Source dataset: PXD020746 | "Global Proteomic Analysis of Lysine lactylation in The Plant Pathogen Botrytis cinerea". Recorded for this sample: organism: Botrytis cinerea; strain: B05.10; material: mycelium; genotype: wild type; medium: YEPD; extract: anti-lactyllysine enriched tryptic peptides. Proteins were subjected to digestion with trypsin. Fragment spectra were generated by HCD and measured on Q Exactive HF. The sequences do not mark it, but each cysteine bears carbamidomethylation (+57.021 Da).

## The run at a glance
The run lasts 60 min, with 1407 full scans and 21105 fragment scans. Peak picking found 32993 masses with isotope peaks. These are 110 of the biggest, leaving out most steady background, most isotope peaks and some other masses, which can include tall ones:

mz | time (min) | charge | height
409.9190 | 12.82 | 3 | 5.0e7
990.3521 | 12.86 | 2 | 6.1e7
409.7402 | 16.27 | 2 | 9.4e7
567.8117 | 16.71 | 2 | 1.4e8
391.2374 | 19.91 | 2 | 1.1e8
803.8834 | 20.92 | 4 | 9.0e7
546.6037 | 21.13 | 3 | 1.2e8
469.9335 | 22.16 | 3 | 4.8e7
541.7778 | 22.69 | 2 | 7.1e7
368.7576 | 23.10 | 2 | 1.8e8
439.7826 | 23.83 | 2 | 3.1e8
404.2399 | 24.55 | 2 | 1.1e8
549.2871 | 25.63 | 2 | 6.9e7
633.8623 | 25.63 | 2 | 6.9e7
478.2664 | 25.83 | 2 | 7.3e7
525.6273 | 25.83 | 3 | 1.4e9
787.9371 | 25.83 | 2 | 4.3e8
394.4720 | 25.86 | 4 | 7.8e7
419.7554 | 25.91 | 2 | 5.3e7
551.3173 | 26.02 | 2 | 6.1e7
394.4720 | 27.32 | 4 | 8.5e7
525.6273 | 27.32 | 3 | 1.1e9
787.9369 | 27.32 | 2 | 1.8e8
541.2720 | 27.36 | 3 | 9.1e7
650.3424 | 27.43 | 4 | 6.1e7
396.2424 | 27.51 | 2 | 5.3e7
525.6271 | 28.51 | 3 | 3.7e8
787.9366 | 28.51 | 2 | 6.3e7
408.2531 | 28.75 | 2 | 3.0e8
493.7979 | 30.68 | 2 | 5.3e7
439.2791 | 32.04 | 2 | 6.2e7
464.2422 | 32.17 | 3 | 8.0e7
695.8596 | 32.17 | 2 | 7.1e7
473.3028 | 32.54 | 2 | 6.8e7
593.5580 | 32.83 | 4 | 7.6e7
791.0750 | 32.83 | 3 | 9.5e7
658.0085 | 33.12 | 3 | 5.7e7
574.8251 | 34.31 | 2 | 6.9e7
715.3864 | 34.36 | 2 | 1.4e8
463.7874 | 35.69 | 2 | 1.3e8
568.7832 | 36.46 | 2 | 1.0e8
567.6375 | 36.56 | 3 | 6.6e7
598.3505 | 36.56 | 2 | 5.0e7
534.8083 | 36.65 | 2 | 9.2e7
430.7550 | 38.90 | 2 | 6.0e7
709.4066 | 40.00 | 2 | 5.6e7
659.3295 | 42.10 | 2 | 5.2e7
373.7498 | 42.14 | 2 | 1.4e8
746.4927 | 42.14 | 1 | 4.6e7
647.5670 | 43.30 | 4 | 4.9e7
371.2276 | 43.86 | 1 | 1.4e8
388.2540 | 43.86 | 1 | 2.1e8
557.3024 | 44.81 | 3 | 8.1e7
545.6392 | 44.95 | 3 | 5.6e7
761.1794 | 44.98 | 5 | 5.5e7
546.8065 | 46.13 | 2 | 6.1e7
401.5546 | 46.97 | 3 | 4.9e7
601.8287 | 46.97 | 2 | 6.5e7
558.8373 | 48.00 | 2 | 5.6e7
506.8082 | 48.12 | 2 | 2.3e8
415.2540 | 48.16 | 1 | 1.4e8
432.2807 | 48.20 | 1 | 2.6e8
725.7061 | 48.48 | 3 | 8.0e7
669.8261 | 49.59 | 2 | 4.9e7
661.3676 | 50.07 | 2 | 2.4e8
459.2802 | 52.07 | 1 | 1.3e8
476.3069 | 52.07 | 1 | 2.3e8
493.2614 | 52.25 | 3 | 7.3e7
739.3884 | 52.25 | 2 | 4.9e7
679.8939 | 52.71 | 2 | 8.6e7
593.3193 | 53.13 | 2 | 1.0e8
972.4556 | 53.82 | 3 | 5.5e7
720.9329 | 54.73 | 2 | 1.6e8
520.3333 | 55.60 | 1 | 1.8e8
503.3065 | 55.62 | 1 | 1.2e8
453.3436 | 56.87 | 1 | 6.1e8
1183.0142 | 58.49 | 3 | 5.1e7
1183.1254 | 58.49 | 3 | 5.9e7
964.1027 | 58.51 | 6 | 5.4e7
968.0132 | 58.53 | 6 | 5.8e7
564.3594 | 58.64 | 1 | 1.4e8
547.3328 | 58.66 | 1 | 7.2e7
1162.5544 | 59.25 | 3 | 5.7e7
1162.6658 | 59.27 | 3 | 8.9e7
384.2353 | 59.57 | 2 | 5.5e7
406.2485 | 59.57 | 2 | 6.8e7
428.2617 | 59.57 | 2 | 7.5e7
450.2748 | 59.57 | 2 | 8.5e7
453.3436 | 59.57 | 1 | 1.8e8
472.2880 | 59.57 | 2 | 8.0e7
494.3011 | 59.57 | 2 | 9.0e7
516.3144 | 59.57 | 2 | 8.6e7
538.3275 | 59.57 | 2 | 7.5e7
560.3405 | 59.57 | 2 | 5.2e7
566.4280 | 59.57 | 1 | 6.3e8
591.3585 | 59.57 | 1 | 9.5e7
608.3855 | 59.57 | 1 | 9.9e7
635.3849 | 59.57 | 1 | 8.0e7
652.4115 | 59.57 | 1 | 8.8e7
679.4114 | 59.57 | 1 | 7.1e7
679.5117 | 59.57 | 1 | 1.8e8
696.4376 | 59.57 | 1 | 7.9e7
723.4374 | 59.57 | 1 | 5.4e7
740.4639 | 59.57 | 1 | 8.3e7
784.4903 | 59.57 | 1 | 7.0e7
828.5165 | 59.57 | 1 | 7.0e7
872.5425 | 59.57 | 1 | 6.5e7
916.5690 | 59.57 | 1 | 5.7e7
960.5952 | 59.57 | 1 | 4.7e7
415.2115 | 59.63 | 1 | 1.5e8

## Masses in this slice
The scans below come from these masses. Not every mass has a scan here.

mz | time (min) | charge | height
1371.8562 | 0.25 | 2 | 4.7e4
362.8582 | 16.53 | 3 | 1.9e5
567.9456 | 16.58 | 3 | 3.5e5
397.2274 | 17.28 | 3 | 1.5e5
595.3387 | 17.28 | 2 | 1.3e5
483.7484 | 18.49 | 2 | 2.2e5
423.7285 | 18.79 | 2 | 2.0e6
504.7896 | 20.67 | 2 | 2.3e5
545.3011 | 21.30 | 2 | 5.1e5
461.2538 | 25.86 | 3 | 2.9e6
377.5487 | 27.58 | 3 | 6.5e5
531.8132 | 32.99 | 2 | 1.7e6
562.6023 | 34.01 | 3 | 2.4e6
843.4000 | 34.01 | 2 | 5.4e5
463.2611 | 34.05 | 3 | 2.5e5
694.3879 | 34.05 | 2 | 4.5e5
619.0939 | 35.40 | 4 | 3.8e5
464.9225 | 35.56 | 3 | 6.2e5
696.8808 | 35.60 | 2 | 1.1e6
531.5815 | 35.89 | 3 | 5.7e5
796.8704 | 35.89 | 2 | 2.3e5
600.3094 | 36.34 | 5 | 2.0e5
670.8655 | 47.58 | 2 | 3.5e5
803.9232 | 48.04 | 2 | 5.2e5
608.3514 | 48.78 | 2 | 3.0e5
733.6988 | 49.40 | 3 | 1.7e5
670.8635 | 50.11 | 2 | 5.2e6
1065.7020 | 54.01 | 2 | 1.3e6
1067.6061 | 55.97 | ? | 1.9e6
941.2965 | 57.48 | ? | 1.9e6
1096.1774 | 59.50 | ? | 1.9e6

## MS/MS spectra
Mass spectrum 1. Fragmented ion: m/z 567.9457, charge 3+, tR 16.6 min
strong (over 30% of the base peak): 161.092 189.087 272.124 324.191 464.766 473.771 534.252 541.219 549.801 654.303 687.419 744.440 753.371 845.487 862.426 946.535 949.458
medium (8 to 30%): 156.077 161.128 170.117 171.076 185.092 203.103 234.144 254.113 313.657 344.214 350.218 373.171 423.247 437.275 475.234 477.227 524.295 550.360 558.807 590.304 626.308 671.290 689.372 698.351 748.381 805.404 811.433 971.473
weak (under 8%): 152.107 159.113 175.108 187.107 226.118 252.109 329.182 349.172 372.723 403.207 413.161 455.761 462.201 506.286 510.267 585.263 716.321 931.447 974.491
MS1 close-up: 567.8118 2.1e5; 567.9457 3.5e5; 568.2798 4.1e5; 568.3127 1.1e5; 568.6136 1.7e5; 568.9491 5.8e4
Leading candidate: M[+15.9949]GHAGAIVSGGK[+86.0368]GGADSK (confidence 0.90)
Marked peaks: y2 234.144, y3 349.172, y5 477.227, y6 534.252, y7 748.381, y8 805.404, y8++ 403.207, y9 862.426, y10 949.458, y10++ 475.234, b4 413.161, b6 541.219, b7 654.303, b8 753.371, y10-H2O 931.447, b7-CH4SO 590.304, b8-CH4SO 689.372, a7 626.308, GGK[+86.0368] internal 329.182

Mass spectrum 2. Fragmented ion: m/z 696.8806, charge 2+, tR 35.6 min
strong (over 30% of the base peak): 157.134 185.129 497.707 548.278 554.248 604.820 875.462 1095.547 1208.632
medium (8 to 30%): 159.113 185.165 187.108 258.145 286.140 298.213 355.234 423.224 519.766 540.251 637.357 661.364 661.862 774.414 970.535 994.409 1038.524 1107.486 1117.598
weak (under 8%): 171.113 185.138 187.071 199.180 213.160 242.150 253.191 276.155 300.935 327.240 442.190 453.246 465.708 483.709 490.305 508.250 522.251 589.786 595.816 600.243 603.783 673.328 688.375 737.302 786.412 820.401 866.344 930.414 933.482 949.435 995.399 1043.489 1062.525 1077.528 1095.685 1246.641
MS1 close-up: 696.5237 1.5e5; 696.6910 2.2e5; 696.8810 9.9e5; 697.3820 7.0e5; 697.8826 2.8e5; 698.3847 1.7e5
Leading candidate: ALLGYTHK[+86.0368]FEK (confidence 0.90)
Marked peaks: y2 276.155, y3 423.224, y4 637.357, y5 774.414, y6 875.462, y7 1038.524, y7++ 519.766, y8 1095.547, y8++ 548.278, y9 1208.632, y9++ 604.820, y10++ 661.364, b2 185.129, b3 298.213, b4 355.234, b8 970.535, b9 1117.598, b10 1246.641, y2-H2O 258.145, y8-H2O 1077.528, y9-H2O++ 595.816, a2 157.134, a4 327.240, LG internal 171.113, THK[+86.0368] internal 453.246, y10++ M+1 661.862

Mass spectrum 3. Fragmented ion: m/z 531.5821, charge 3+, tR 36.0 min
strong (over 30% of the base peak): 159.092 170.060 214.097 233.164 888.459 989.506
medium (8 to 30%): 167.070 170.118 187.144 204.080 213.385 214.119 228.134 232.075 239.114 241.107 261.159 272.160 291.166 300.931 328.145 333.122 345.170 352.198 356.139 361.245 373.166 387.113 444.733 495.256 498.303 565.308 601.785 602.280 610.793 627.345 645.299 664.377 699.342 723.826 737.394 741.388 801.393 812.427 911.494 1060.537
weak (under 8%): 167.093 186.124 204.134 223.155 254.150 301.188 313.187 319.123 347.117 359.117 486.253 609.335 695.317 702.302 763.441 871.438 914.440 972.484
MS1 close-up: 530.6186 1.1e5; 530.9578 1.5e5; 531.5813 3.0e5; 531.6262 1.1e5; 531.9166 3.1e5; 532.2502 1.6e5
Leading candidate: WWCATFNEHK[+86.0368]K (confidence 0.90)
Marked peaks: y2 361.245, y3 498.303, y4 627.345, y5 741.388, y6 888.459, y6++ 444.733, y7 989.506, y7++ 495.256, y8 1060.537, y9++ 610.793, b2 373.166, y4-H2O 609.335, y6-NH3 871.438, y7-NH3 972.484, y7-H2O++ 486.253, y9-H2O++ 601.785, y9-NH3++ 602.280, y10-NH3++ 695.317, a2 345.170, CA-CO internal 204.080, CA internal 232.075, WC-CO internal 319.123, CAT internal 333.122, WC internal 347.117, HK[+86.0368] internal 352.198, immonium W 159.092

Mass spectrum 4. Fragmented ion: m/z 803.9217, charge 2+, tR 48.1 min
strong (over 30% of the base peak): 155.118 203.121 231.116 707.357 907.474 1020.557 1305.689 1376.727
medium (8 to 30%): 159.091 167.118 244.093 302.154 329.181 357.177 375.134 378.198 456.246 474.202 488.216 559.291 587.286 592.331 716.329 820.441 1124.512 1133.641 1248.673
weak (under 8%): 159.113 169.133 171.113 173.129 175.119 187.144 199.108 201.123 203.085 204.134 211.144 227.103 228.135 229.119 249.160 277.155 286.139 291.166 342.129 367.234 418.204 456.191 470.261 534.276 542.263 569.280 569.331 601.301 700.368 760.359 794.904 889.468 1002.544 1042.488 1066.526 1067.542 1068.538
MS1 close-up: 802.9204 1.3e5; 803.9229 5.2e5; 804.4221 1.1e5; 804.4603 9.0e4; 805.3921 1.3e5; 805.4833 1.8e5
Leading candidate: VMAGDIISIDK[+86.0368]SSGK (confidence 0.90)
Marked peaks: y2 204.134, y3 291.166, y4 378.198, y5 592.331, y6 707.357, y7 820.441, y8 907.474, y9 1020.557, y10 1133.641, y11 1248.673, y12 1305.689, y13 1376.727, b2 231.116, b3 302.154, b5 474.202, b6 587.286, b7 700.368, y8-H2O 889.468, y9-H2O 1002.544, b5-H2O 456.191, b6-H2O 569.280, a2 203.121, a6 559.291, IS-CO internal 173.129, IS internal 201.123, MA internal 203.085, DI internal 229.119, AGD internal 244.093, GDI internal 286.139, AGDI internal 357.177, MAGD internal 375.134

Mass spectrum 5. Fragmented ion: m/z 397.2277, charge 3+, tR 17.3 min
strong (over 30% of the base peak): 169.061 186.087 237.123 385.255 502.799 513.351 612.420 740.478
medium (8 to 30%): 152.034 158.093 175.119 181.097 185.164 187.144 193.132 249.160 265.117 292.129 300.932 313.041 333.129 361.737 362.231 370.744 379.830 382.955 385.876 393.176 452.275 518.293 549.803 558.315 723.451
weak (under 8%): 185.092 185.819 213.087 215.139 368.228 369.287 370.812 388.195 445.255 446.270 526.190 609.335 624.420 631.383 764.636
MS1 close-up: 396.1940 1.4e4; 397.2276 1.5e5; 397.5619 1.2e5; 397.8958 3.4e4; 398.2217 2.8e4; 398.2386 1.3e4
Leading candidate: GQTYQVKPIR (confidence 0.99)
Marked peaks: y1 175.119, y3 385.255, y3++ 193.132, y4 513.351, y5 612.420, y6 740.478, y6++ 370.744, y7++ 452.275, y8++ 502.799, b2 186.087, y3-NH3 368.228, y6-NH3 723.451, y6-NH3++ 362.231, y9-NH3++ 558.315, b2-NH3 169.061, a2 158.093, TY-CO internal 237.123, TY internal 265.117, YQ internal 292.129, QTY internal 393.176

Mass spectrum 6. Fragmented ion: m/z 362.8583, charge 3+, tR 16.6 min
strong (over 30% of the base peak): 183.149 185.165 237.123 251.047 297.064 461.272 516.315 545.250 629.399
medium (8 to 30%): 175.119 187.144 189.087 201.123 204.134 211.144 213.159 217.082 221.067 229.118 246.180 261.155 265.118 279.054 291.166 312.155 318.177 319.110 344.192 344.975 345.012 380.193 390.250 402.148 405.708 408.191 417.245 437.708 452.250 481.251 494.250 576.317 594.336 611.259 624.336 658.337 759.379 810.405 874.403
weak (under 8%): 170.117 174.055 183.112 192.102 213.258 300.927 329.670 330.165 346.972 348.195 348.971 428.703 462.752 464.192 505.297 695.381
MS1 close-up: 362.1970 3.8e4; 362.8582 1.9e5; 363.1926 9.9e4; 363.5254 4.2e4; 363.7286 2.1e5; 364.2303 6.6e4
Leading candidate: VLDTLHM[+15.9949]GGK (confidence 0.99)
Marked peaks: y2 204.134, y3 261.155, y4 408.191, y5 545.250, y6 658.337, y6++ 329.670, y7 759.379, y7++ 380.193, y8 874.403, y8++ 437.708, y9++ 494.250, b2 213.159, y4-CH4SO 344.192, y5-CH4SO 481.251, y6-CH4SO 594.336, y7-CH4SO 695.381, y7-CH4SO++ 348.195, y8-CH4SO 810.405, y8-CH4SO++ 405.708, y8-H2O++ 428.703, a2 185.165, LDT-H2O internal 312.155, LDT internal 330.165

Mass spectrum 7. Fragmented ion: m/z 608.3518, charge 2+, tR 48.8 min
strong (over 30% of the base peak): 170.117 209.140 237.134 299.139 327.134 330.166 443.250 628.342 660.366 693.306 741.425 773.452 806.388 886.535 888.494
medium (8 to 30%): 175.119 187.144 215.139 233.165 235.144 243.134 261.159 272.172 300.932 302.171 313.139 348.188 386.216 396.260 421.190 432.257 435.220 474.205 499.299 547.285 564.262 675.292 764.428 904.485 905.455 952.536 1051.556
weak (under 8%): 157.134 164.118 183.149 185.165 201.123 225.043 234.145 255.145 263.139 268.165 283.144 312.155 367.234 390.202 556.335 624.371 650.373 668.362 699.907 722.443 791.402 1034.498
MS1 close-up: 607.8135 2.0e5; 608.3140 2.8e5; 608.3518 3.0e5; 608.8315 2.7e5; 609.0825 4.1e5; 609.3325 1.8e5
Leading candidate: DK[+86.0368]IILDGVTR (confidence 0.85); or another sequence or form (confidence 0.15)
Marked peaks: y1 175.119, y4 432.257, y5 547.285, y6 660.366, y7 773.452, y8 886.535, b2 330.166, b3 443.250, b4 556.335, b2-H2O 312.155, b2-NH3 313.139, a2 302.171

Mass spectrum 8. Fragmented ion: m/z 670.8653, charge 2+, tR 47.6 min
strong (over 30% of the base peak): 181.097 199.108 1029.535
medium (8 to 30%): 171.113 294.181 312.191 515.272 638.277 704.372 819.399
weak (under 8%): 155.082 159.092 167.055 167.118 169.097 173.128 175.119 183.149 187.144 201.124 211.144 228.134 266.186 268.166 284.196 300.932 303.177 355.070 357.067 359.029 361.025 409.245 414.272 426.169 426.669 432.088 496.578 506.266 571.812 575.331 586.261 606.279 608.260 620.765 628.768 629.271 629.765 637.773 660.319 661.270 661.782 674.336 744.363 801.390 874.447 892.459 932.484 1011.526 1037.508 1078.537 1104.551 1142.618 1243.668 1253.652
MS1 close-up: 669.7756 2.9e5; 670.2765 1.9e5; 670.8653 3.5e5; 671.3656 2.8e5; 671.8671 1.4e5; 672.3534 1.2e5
Leading candidate: PTIPLDEWK[+86.0368]R (confidence 0.90)
Marked peaks: y1 175.119, y3 575.331, y4 704.372, y5 819.399, y6 932.484, y7 1029.535, y7++ 515.272, y8 1142.618, y8++ 571.812, y9 1243.668, b2 199.108, b3 312.191, b4 409.245, y5-H2O 801.390, y7-H2O 1011.526, y7-H2O++ 506.266, b2-H2O 181.097, b3-H2O 294.181, a2 171.113, a3 284.196, IP-CO internal 183.149, IP internal 211.144, immonium W 159.092

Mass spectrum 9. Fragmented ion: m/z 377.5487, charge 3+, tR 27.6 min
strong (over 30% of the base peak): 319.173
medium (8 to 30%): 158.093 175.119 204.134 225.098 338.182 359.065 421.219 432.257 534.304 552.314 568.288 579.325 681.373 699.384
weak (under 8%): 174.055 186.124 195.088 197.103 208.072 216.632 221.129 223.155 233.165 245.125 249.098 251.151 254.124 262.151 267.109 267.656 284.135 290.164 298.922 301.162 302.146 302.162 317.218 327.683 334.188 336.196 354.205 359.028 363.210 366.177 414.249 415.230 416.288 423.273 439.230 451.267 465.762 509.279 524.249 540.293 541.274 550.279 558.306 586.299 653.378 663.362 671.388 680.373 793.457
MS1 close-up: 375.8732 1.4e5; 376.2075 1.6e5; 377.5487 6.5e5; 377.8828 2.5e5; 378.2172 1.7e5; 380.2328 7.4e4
Leading candidate: ISHITFIGSR (confidence 0.90)
Marked peaks: y1 175.119, y2 262.151, y3 319.173, y4 432.257, y4++ 216.632, y5 579.325, y5++ 290.164, y6 680.373, y7 793.457, y8++ 465.762, y9++ 509.279, b3 338.182, b4 451.267, b5 552.314, b6 699.384, y1-NH3 158.093, y2-NH3 245.125, y3-H2O 301.162, y3-NH3 302.146, y4-H2O 414.249, y4-NH3 415.230, b5-H2O 534.304, b5-H2O++ 267.656, b6-H2O 681.373, a4 423.273, a6 671.388, SH-CO internal 197.103, HI-CO internal 223.155, SH internal 225.098, HI internal 251.151, SHIT internal 439.230

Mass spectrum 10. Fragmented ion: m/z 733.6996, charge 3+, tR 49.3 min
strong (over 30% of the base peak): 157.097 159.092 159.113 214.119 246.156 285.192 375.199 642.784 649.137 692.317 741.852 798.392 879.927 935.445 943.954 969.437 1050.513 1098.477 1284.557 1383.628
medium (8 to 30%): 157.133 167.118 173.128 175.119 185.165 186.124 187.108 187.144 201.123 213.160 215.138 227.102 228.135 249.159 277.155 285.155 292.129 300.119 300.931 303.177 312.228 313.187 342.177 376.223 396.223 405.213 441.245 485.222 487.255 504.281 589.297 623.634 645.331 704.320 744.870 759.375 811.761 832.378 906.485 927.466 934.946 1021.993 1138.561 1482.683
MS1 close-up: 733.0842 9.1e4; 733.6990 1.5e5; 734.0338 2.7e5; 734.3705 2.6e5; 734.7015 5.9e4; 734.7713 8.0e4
Leading candidate: VGGVQYLVVWEHQDVDEAR (confidence 0.99)
Marked peaks: y1 175.119, y2 246.156, y3 375.199, y5 589.297, y6 704.320, y7 832.378, y8 969.437, y8++ 485.222, y9 1098.477, y10 1284.557, y10++ 642.784, y11 1383.628, y11++ 692.317, y12 1482.683, y12++ 741.852, y13++ 798.392, y14++ 879.927, y15++ 943.954, y17++ 1021.993, y18++ 1050.513, b2 157.097, b3 214.119, b4 313.187, b5 441.245, y15-H2O++ 934.946, y15-NH3++ 935.445, a3 186.124, a4 285.192, LV-CO internal 185.165, LV internal 213.160, VQ internal 228.135, YL-CO internal 249.159, YL internal 277.155, GVQ internal 285.155, QY internal 292.129, LVV internal 312.228, GGVQ internal 342.177, YLV internal 376.223, QYL internal 405.213, VQYL internal 504.281, immonium W 159.092

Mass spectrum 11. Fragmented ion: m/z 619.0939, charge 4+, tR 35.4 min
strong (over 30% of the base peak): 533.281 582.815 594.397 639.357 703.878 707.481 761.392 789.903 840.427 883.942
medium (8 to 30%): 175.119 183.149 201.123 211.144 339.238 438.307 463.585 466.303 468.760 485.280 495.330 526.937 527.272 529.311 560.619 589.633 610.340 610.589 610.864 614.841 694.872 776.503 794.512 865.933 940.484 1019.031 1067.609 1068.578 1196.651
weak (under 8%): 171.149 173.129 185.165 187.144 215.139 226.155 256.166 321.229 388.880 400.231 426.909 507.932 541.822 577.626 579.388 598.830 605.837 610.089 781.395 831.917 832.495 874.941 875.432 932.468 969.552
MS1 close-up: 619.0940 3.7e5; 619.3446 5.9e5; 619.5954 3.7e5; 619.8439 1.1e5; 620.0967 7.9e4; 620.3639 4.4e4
Leading candidate: KPIVGVLSTGDEIVEHNRPGSLR (confidence 0.99)
Marked peaks: y1 175.119, y5 529.311, y7++ 400.231, y8++ 468.760, y9++ 533.281, y10++ 582.815, y10+++ 388.880, y11++ 639.357, y12++ 703.878, y13++ 761.392, y13+++ 507.932, y14++ 789.903, y14+++ 526.937, y15++ 840.427, y15+++ 560.619, y16++ 883.942, y16+++ 589.633, y17++ 940.484, b2 226.155, b3 339.238, b4 438.307, b5 495.330, b6 594.397, b7 707.481, b8 794.512, b11 1067.609, b12 1196.651, b12++ 598.830, y12-H2O++ 694.872, y14-NH3++ 781.395, y15-NH3++ 831.917, y16-H2O++ 874.941, y16-NH3++ 875.432, b3-H2O 321.229, b4-NH3++ 211.144, b8-H2O 776.503, parent-NH3++++ 614.841, LS-CO internal 173.129, LS internal 201.123, VGV internal 256.166, PIVGV internal 466.303, PIVGVL internal 579.388, y14+++ M+1 527.272

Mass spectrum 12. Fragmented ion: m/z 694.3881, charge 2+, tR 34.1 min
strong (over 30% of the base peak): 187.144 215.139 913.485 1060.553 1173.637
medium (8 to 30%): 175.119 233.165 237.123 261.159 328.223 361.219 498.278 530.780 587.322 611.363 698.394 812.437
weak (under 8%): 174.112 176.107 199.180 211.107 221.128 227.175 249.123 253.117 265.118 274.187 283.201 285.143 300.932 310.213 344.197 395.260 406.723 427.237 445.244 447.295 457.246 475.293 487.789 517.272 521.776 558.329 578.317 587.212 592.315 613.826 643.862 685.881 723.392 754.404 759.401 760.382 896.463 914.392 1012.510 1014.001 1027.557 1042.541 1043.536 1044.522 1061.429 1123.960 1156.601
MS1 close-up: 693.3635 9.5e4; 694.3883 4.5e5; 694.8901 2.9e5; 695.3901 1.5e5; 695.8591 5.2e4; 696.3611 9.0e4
Leading candidate: TLIFTNSIHSVR (confidence 0.99)
Marked peaks: y1 175.119, y2 274.187, y3 361.219, y4 498.278, y5 611.363, y6 698.394, y7 812.437, y7++ 406.723, y8 913.485, y8++ 457.246, y9 1060.553, y9++ 530.780, y10 1173.637, y10++ 587.322, y11++ 643.862, b2 215.139, b3 328.223, b4 475.293, b9 1027.557, y8-NH3 896.463, y9-H2O 1042.541, y9-NH3 1043.536, y9-H2O++ 521.776, y10-NH3 1156.601, y10-H2O++ 578.317, b3-H2O 310.213, b5-H2O 558.329, b7-H2O 759.401, b7-NH3 760.382, a2 187.144, a4 447.295, parent-NH3++ 685.881, LI-CO internal 199.180, FT-CO internal 221.128, LI internal 227.175, IF-CO internal 233.165, FT internal 249.123, IF internal 261.159

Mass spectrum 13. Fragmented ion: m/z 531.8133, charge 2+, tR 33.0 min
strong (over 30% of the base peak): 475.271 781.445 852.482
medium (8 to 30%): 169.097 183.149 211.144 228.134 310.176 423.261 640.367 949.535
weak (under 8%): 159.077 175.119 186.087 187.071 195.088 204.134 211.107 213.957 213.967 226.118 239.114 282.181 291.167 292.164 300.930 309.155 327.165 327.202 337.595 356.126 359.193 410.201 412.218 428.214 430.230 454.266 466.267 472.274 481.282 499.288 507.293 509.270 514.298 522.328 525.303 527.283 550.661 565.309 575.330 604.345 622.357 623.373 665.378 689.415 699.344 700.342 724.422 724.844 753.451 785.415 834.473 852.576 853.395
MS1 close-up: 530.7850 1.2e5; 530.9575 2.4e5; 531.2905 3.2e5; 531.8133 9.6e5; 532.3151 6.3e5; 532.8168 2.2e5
Leading candidate: LPAGTTVLYK (confidence 0.99)
Marked peaks: y2 310.176, y3 423.261, y4 522.328, y5 623.373, y6 724.422, y7 781.445, y8 852.482, y9 949.535, y9++ 475.271, b2 211.144, b3 282.181, b7 640.367, b8 753.451, y2-H2O 292.164, y8-H2O 834.473, y9-H2O++ 466.267, b7-H2O 622.357, a2 183.149, GT internal 159.077, PA internal 169.097, PAG internal 226.118, PAGT internal 327.165, GTTV internal 359.193, PAGTT internal 428.214, PAGTTV internal 527.283

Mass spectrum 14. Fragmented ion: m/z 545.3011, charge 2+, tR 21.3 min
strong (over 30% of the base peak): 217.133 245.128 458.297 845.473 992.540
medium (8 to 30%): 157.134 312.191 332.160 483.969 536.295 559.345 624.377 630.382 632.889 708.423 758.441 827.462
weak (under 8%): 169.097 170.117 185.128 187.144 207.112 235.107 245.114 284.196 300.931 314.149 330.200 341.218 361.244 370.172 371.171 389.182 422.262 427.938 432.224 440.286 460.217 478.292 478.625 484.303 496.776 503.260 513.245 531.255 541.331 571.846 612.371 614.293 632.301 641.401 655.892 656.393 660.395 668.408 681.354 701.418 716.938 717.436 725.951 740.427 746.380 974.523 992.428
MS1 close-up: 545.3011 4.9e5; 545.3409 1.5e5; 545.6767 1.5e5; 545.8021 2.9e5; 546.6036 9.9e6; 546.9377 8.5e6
Leading candidate: PFSGAATPK[+86.0368]K (confidence 0.90)
Marked peaks: y2 361.244, y3 458.297, y4 559.345, y5 630.382, y6 701.418, y7 758.441, y8 845.473, y9 992.540, y9++ 496.776, b2 245.128, b3 332.160, b4 389.182, b5 460.217, b6 531.255, b7 632.301, y3-H2O 440.286, y4-H2O 541.331, y5-H2O 612.371, y7-H2O 740.427, y8-H2O 827.462, y9-H2O 974.523, b3-H2O 314.149, b4-H2O 371.171, b6-H2O 513.245, b7-H2O 614.293, a2 217.133, a5 432.224, a6 503.260, parent-H2O++ 536.295, FS-CO internal 207.112, FS internal 235.107, PK[+86.0368]-CO internal 284.196, PK[+86.0368] internal 312.191

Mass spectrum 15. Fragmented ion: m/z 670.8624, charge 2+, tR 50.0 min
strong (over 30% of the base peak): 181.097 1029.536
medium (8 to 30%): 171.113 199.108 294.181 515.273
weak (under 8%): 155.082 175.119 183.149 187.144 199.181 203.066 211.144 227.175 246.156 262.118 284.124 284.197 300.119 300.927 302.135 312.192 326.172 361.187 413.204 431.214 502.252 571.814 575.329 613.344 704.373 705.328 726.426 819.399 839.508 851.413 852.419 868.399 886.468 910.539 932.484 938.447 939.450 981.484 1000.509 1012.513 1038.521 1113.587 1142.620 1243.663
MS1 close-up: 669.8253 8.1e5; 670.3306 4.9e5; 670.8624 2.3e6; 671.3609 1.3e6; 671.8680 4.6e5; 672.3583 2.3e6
Same precursor as scan 8, but 2 min later. The peaks in common include scan 8's y4, y5, y6, y7, y7++, y8, y8++ and y9.
Leading candidate: PTIPLDEWK[+86.0368]R (confidence 0.90)
Marked peaks: y1 175.119, y3 575.329, y4 704.373, y5 819.399, y6 932.484, y7 1029.536, y7++ 515.273, y8 1142.620, y8++ 571.814, y9 1243.663, b2 199.108, b3 312.192, y7-NH3 1012.513, b2-H2O 181.097, b3-H2O 294.181, a2 171.113, a3 284.197, IP-CO internal 183.149, IP internal 211.144, PLD internal 326.172

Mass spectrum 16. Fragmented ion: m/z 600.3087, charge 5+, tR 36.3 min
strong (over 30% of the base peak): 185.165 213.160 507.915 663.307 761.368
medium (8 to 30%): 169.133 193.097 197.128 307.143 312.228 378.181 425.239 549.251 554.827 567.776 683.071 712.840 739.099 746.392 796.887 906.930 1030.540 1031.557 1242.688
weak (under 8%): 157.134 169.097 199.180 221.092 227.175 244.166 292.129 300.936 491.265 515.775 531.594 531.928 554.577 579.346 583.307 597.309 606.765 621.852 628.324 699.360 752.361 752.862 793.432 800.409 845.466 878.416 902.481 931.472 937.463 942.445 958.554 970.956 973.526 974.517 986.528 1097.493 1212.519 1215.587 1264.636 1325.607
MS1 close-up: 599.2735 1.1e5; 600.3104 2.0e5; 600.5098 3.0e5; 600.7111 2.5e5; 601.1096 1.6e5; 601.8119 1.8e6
Leading candidate: VIVLNHPGQVGAGYAPVLDCHTAHIACK (confidence 0.99)
Marked peaks: y2 307.143, y3 378.181, y4 491.265, y5 628.324, y6 699.360, y7 800.409, y8 937.463, y9 1097.493, y9++ 549.251, y10 1212.519, y10++ 606.765, y11 1325.607, y11++ 663.307, y12++ 712.840, y13++ 761.368, y13+++ 507.915, y14++ 796.887, y14+++ 531.594, y15++ 878.416, y16++ 906.930, y17++ 942.445, y18++ 970.956, b2 213.160, b3 312.228, b9 958.554, b13 1242.688, b13++ 621.852, y13-H2O++ 752.361, y13-NH3++ 752.862, a2 185.165, AP internal 169.097, PV-CO internal 169.133, GY-CO internal 193.097, PV internal 197.128, GY internal 221.092, AGY internal 292.129, PVLD internal 425.239, y14+++ M+1 531.928

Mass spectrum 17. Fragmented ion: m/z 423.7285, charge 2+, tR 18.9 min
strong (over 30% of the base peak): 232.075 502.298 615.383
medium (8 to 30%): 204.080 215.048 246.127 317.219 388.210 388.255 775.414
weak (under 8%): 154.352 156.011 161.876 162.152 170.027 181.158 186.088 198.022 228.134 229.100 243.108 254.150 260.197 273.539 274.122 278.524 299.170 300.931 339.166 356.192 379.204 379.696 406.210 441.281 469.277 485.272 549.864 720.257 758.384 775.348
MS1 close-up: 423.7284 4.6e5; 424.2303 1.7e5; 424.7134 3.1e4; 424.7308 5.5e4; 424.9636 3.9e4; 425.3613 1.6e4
Leading candidate: ACLNAGIK (confidence 0.98)
Marked peaks: y2 260.197, y3 317.219, y4 388.255, y5 502.298, y6 615.383, y7 775.414, y7++ 388.210, b2 232.075, y5-NH3 485.272, y7-NH3 758.384, y7-NH3++ 379.696, a2 204.080, NA internal 186.088, LN internal 228.134, NAG internal 243.108, CL-CO internal 246.127, CL internal 274.122, LNA internal 299.170, LNAG internal 356.192

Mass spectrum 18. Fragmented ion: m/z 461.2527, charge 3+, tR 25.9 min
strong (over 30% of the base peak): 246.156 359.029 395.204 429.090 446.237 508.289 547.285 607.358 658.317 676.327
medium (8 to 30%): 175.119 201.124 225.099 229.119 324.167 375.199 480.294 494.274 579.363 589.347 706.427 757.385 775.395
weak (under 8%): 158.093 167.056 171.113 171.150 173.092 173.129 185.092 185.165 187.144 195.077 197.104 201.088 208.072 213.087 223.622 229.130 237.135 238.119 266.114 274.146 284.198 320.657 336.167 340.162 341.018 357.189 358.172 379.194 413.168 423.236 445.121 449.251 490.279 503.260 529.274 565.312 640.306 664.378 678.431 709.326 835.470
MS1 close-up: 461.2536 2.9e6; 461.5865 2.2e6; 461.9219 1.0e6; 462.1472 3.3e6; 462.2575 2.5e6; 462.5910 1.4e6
Leading candidate: SHVALVVETAEAR (confidence 0.99)
Marked peaks: y1 175.119, y2 246.156, y3 375.199, y4 446.237, y4++ 223.622, y5 547.285, y5++ 274.146, y6 676.327, y7 775.395, y9++ 494.274, b2 225.099, b3 324.167, b4 395.204, b5 508.289, b6 607.358, b7 706.427, b8 835.470, y1-NH3 158.093, y2-NH3 229.130, y3-H2O 357.189, y3-NH3 358.172, y5-H2O 529.274, y6-H2O 658.317, y7-H2O 757.385, y7-H2O++ 379.194, b5-H2O 490.279, b6-H2O 589.347, a2 197.104, a5 480.294, a6 579.363, a7 678.431, VA internal 171.113, TA internal 173.092, AE internal 201.088, VE-CO internal 201.124, VE internal 229.119, HV internal 237.135, VAL internal 284.198

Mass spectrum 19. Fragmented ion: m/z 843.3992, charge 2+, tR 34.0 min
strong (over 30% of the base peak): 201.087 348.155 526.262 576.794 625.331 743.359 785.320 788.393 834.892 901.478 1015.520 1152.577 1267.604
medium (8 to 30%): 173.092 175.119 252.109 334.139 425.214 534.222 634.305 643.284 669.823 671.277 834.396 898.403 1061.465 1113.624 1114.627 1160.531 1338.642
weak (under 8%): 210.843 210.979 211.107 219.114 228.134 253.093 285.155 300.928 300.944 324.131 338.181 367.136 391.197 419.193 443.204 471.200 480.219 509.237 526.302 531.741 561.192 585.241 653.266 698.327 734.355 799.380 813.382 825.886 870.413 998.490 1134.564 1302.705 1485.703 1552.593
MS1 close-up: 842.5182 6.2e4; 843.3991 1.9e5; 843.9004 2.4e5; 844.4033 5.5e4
Leading candidate: AEFADHNIYVTSYR (confidence 0.99)
Marked peaks: y1 175.119, y2 338.181, y3 425.214, y4 526.262, y5 625.331, y6 788.393, y7 901.478, y8 1015.520, y9 1152.577, y9++ 576.794, y10 1267.604, y10++ 634.305, y11 1338.642, y11++ 669.823, y12 1485.703, y12++ 743.359, b2 201.087, b3 348.155, b4 419.193, b5 534.222, b6 671.277, b7 785.320, b8 898.403, b9 1061.465, b10 1160.531, y4-NH3 509.237, y8-NH3 998.490, y9-H2O 1134.564, y12-H2O++ 734.355, b6-H2O 653.266, a2 173.092, a4 391.197, a6 643.284, a8 870.413, parent-H2O++ 834.396, parent-NH3++ 834.892, FA internal 219.114, NI internal 228.134, HN internal 252.109, DH internal 253.093, ADH internal 324.131, FAD internal 334.139, DHN internal 367.136, FADH internal 471.200, DHNI internal 480.219

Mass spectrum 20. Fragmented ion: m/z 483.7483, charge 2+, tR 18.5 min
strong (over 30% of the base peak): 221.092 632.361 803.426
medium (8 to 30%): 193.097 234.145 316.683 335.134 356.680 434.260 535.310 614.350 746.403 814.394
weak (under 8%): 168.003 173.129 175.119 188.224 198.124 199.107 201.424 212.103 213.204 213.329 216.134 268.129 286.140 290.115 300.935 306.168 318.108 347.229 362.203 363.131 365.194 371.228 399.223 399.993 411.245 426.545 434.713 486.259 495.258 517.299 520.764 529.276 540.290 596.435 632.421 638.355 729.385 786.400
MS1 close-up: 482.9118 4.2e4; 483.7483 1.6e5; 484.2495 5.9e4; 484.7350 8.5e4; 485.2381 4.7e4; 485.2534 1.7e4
Leading candidate: YGNPTSLSK (confidence 0.99)
Marked peaks: y2 234.145, y3 347.229, y4 434.260, y5 535.310, y6 632.361, y6++ 316.683, y7 746.403, y8 803.426, b2 221.092, b3 335.134, y2-H2O 216.134, y5-H2O 517.299, y6-H2O 614.350, y7-NH3++ 365.194, y8-NH3 786.400, b3-NH3 318.108, a2 193.097, PT internal 199.107, NP internal 212.103, PTS-H2O internal 268.129, PTS internal 286.140, PTSL internal 399.223, PTSLS internal 486.259

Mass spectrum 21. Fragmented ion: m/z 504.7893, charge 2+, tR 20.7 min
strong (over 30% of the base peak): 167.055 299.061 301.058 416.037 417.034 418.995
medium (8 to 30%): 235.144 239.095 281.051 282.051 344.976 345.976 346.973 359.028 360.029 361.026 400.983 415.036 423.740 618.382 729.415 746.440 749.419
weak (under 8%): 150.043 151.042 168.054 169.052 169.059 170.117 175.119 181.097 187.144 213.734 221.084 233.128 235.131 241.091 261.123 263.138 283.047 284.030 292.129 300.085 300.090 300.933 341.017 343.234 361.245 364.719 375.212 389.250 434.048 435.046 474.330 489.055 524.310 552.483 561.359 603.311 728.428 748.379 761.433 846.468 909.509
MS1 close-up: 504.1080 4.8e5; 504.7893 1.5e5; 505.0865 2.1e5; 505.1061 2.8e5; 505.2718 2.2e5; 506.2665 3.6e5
Leading candidate: VYQGSLK[+86.0368]K (confidence 0.40); or another sequence or form (confidence 0.60)
Marked peaks: y2 361.245, y3 474.330, y4 561.359, y5 618.382, y6 746.440, y7 909.509, b2 263.138, y2-H2O 343.234, y6-H2O 728.428, y6-NH3 729.415, y6-H2O++ 364.719, a2 235.144

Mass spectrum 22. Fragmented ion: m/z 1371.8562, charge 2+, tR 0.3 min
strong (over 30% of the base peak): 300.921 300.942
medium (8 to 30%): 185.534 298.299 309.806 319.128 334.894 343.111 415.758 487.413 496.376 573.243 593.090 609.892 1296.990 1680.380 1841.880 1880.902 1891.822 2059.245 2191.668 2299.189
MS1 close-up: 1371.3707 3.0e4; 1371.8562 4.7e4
Leading candidate: none found

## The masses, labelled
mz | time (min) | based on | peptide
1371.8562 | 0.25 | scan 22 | unknown
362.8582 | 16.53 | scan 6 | VLDTLHM[+15.9949]GGK
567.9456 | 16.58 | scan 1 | M[+15.9949]GHAGAIVSGGK[+86.0368]GGADSK
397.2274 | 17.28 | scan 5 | GQTYQVKPIR
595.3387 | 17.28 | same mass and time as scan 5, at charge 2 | GQTYQVKPIR
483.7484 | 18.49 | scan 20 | YGNPTSLSK
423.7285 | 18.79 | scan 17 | ACLNAGIK
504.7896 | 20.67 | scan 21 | VYQGSLK[+86.0368]K (only a guess)
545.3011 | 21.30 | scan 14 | PFSGAATPK[+86.0368]K
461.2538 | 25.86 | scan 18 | SHVALVVETAEAR
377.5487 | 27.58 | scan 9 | ISHITFIGSR
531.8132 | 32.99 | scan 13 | LPAGTTVLYK
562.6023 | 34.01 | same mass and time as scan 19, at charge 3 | AEFADHNIYVTSYR
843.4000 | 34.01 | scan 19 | AEFADHNIYVTSYR
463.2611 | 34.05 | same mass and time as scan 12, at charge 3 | TLIFTNSIHSVR
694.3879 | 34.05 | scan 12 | TLIFTNSIHSVR
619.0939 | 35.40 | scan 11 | KPIVGVLSTGDEIVEHNRPGSLR
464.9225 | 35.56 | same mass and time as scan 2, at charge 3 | ALLGYTHK[+86.0368]FEK
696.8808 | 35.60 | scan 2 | ALLGYTHK[+86.0368]FEK
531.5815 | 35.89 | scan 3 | WWCATFNEHK[+86.0368]K
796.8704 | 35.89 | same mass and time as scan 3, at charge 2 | WWCATFNEHK[+86.0368]K
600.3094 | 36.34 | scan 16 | VIVLNHPGQVGAGYAPVLDCHTAHIACK
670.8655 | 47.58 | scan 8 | PTIPLDEWK[+86.0368]R
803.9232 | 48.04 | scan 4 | VMAGDIISIDK[+86.0368]SSGK
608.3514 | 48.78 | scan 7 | DK[+86.0368]IILDGVTR
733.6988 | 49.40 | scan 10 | VGGVQYLVVWEHQDVDEAR
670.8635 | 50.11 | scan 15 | PTIPLDEWK[+86.0368]R
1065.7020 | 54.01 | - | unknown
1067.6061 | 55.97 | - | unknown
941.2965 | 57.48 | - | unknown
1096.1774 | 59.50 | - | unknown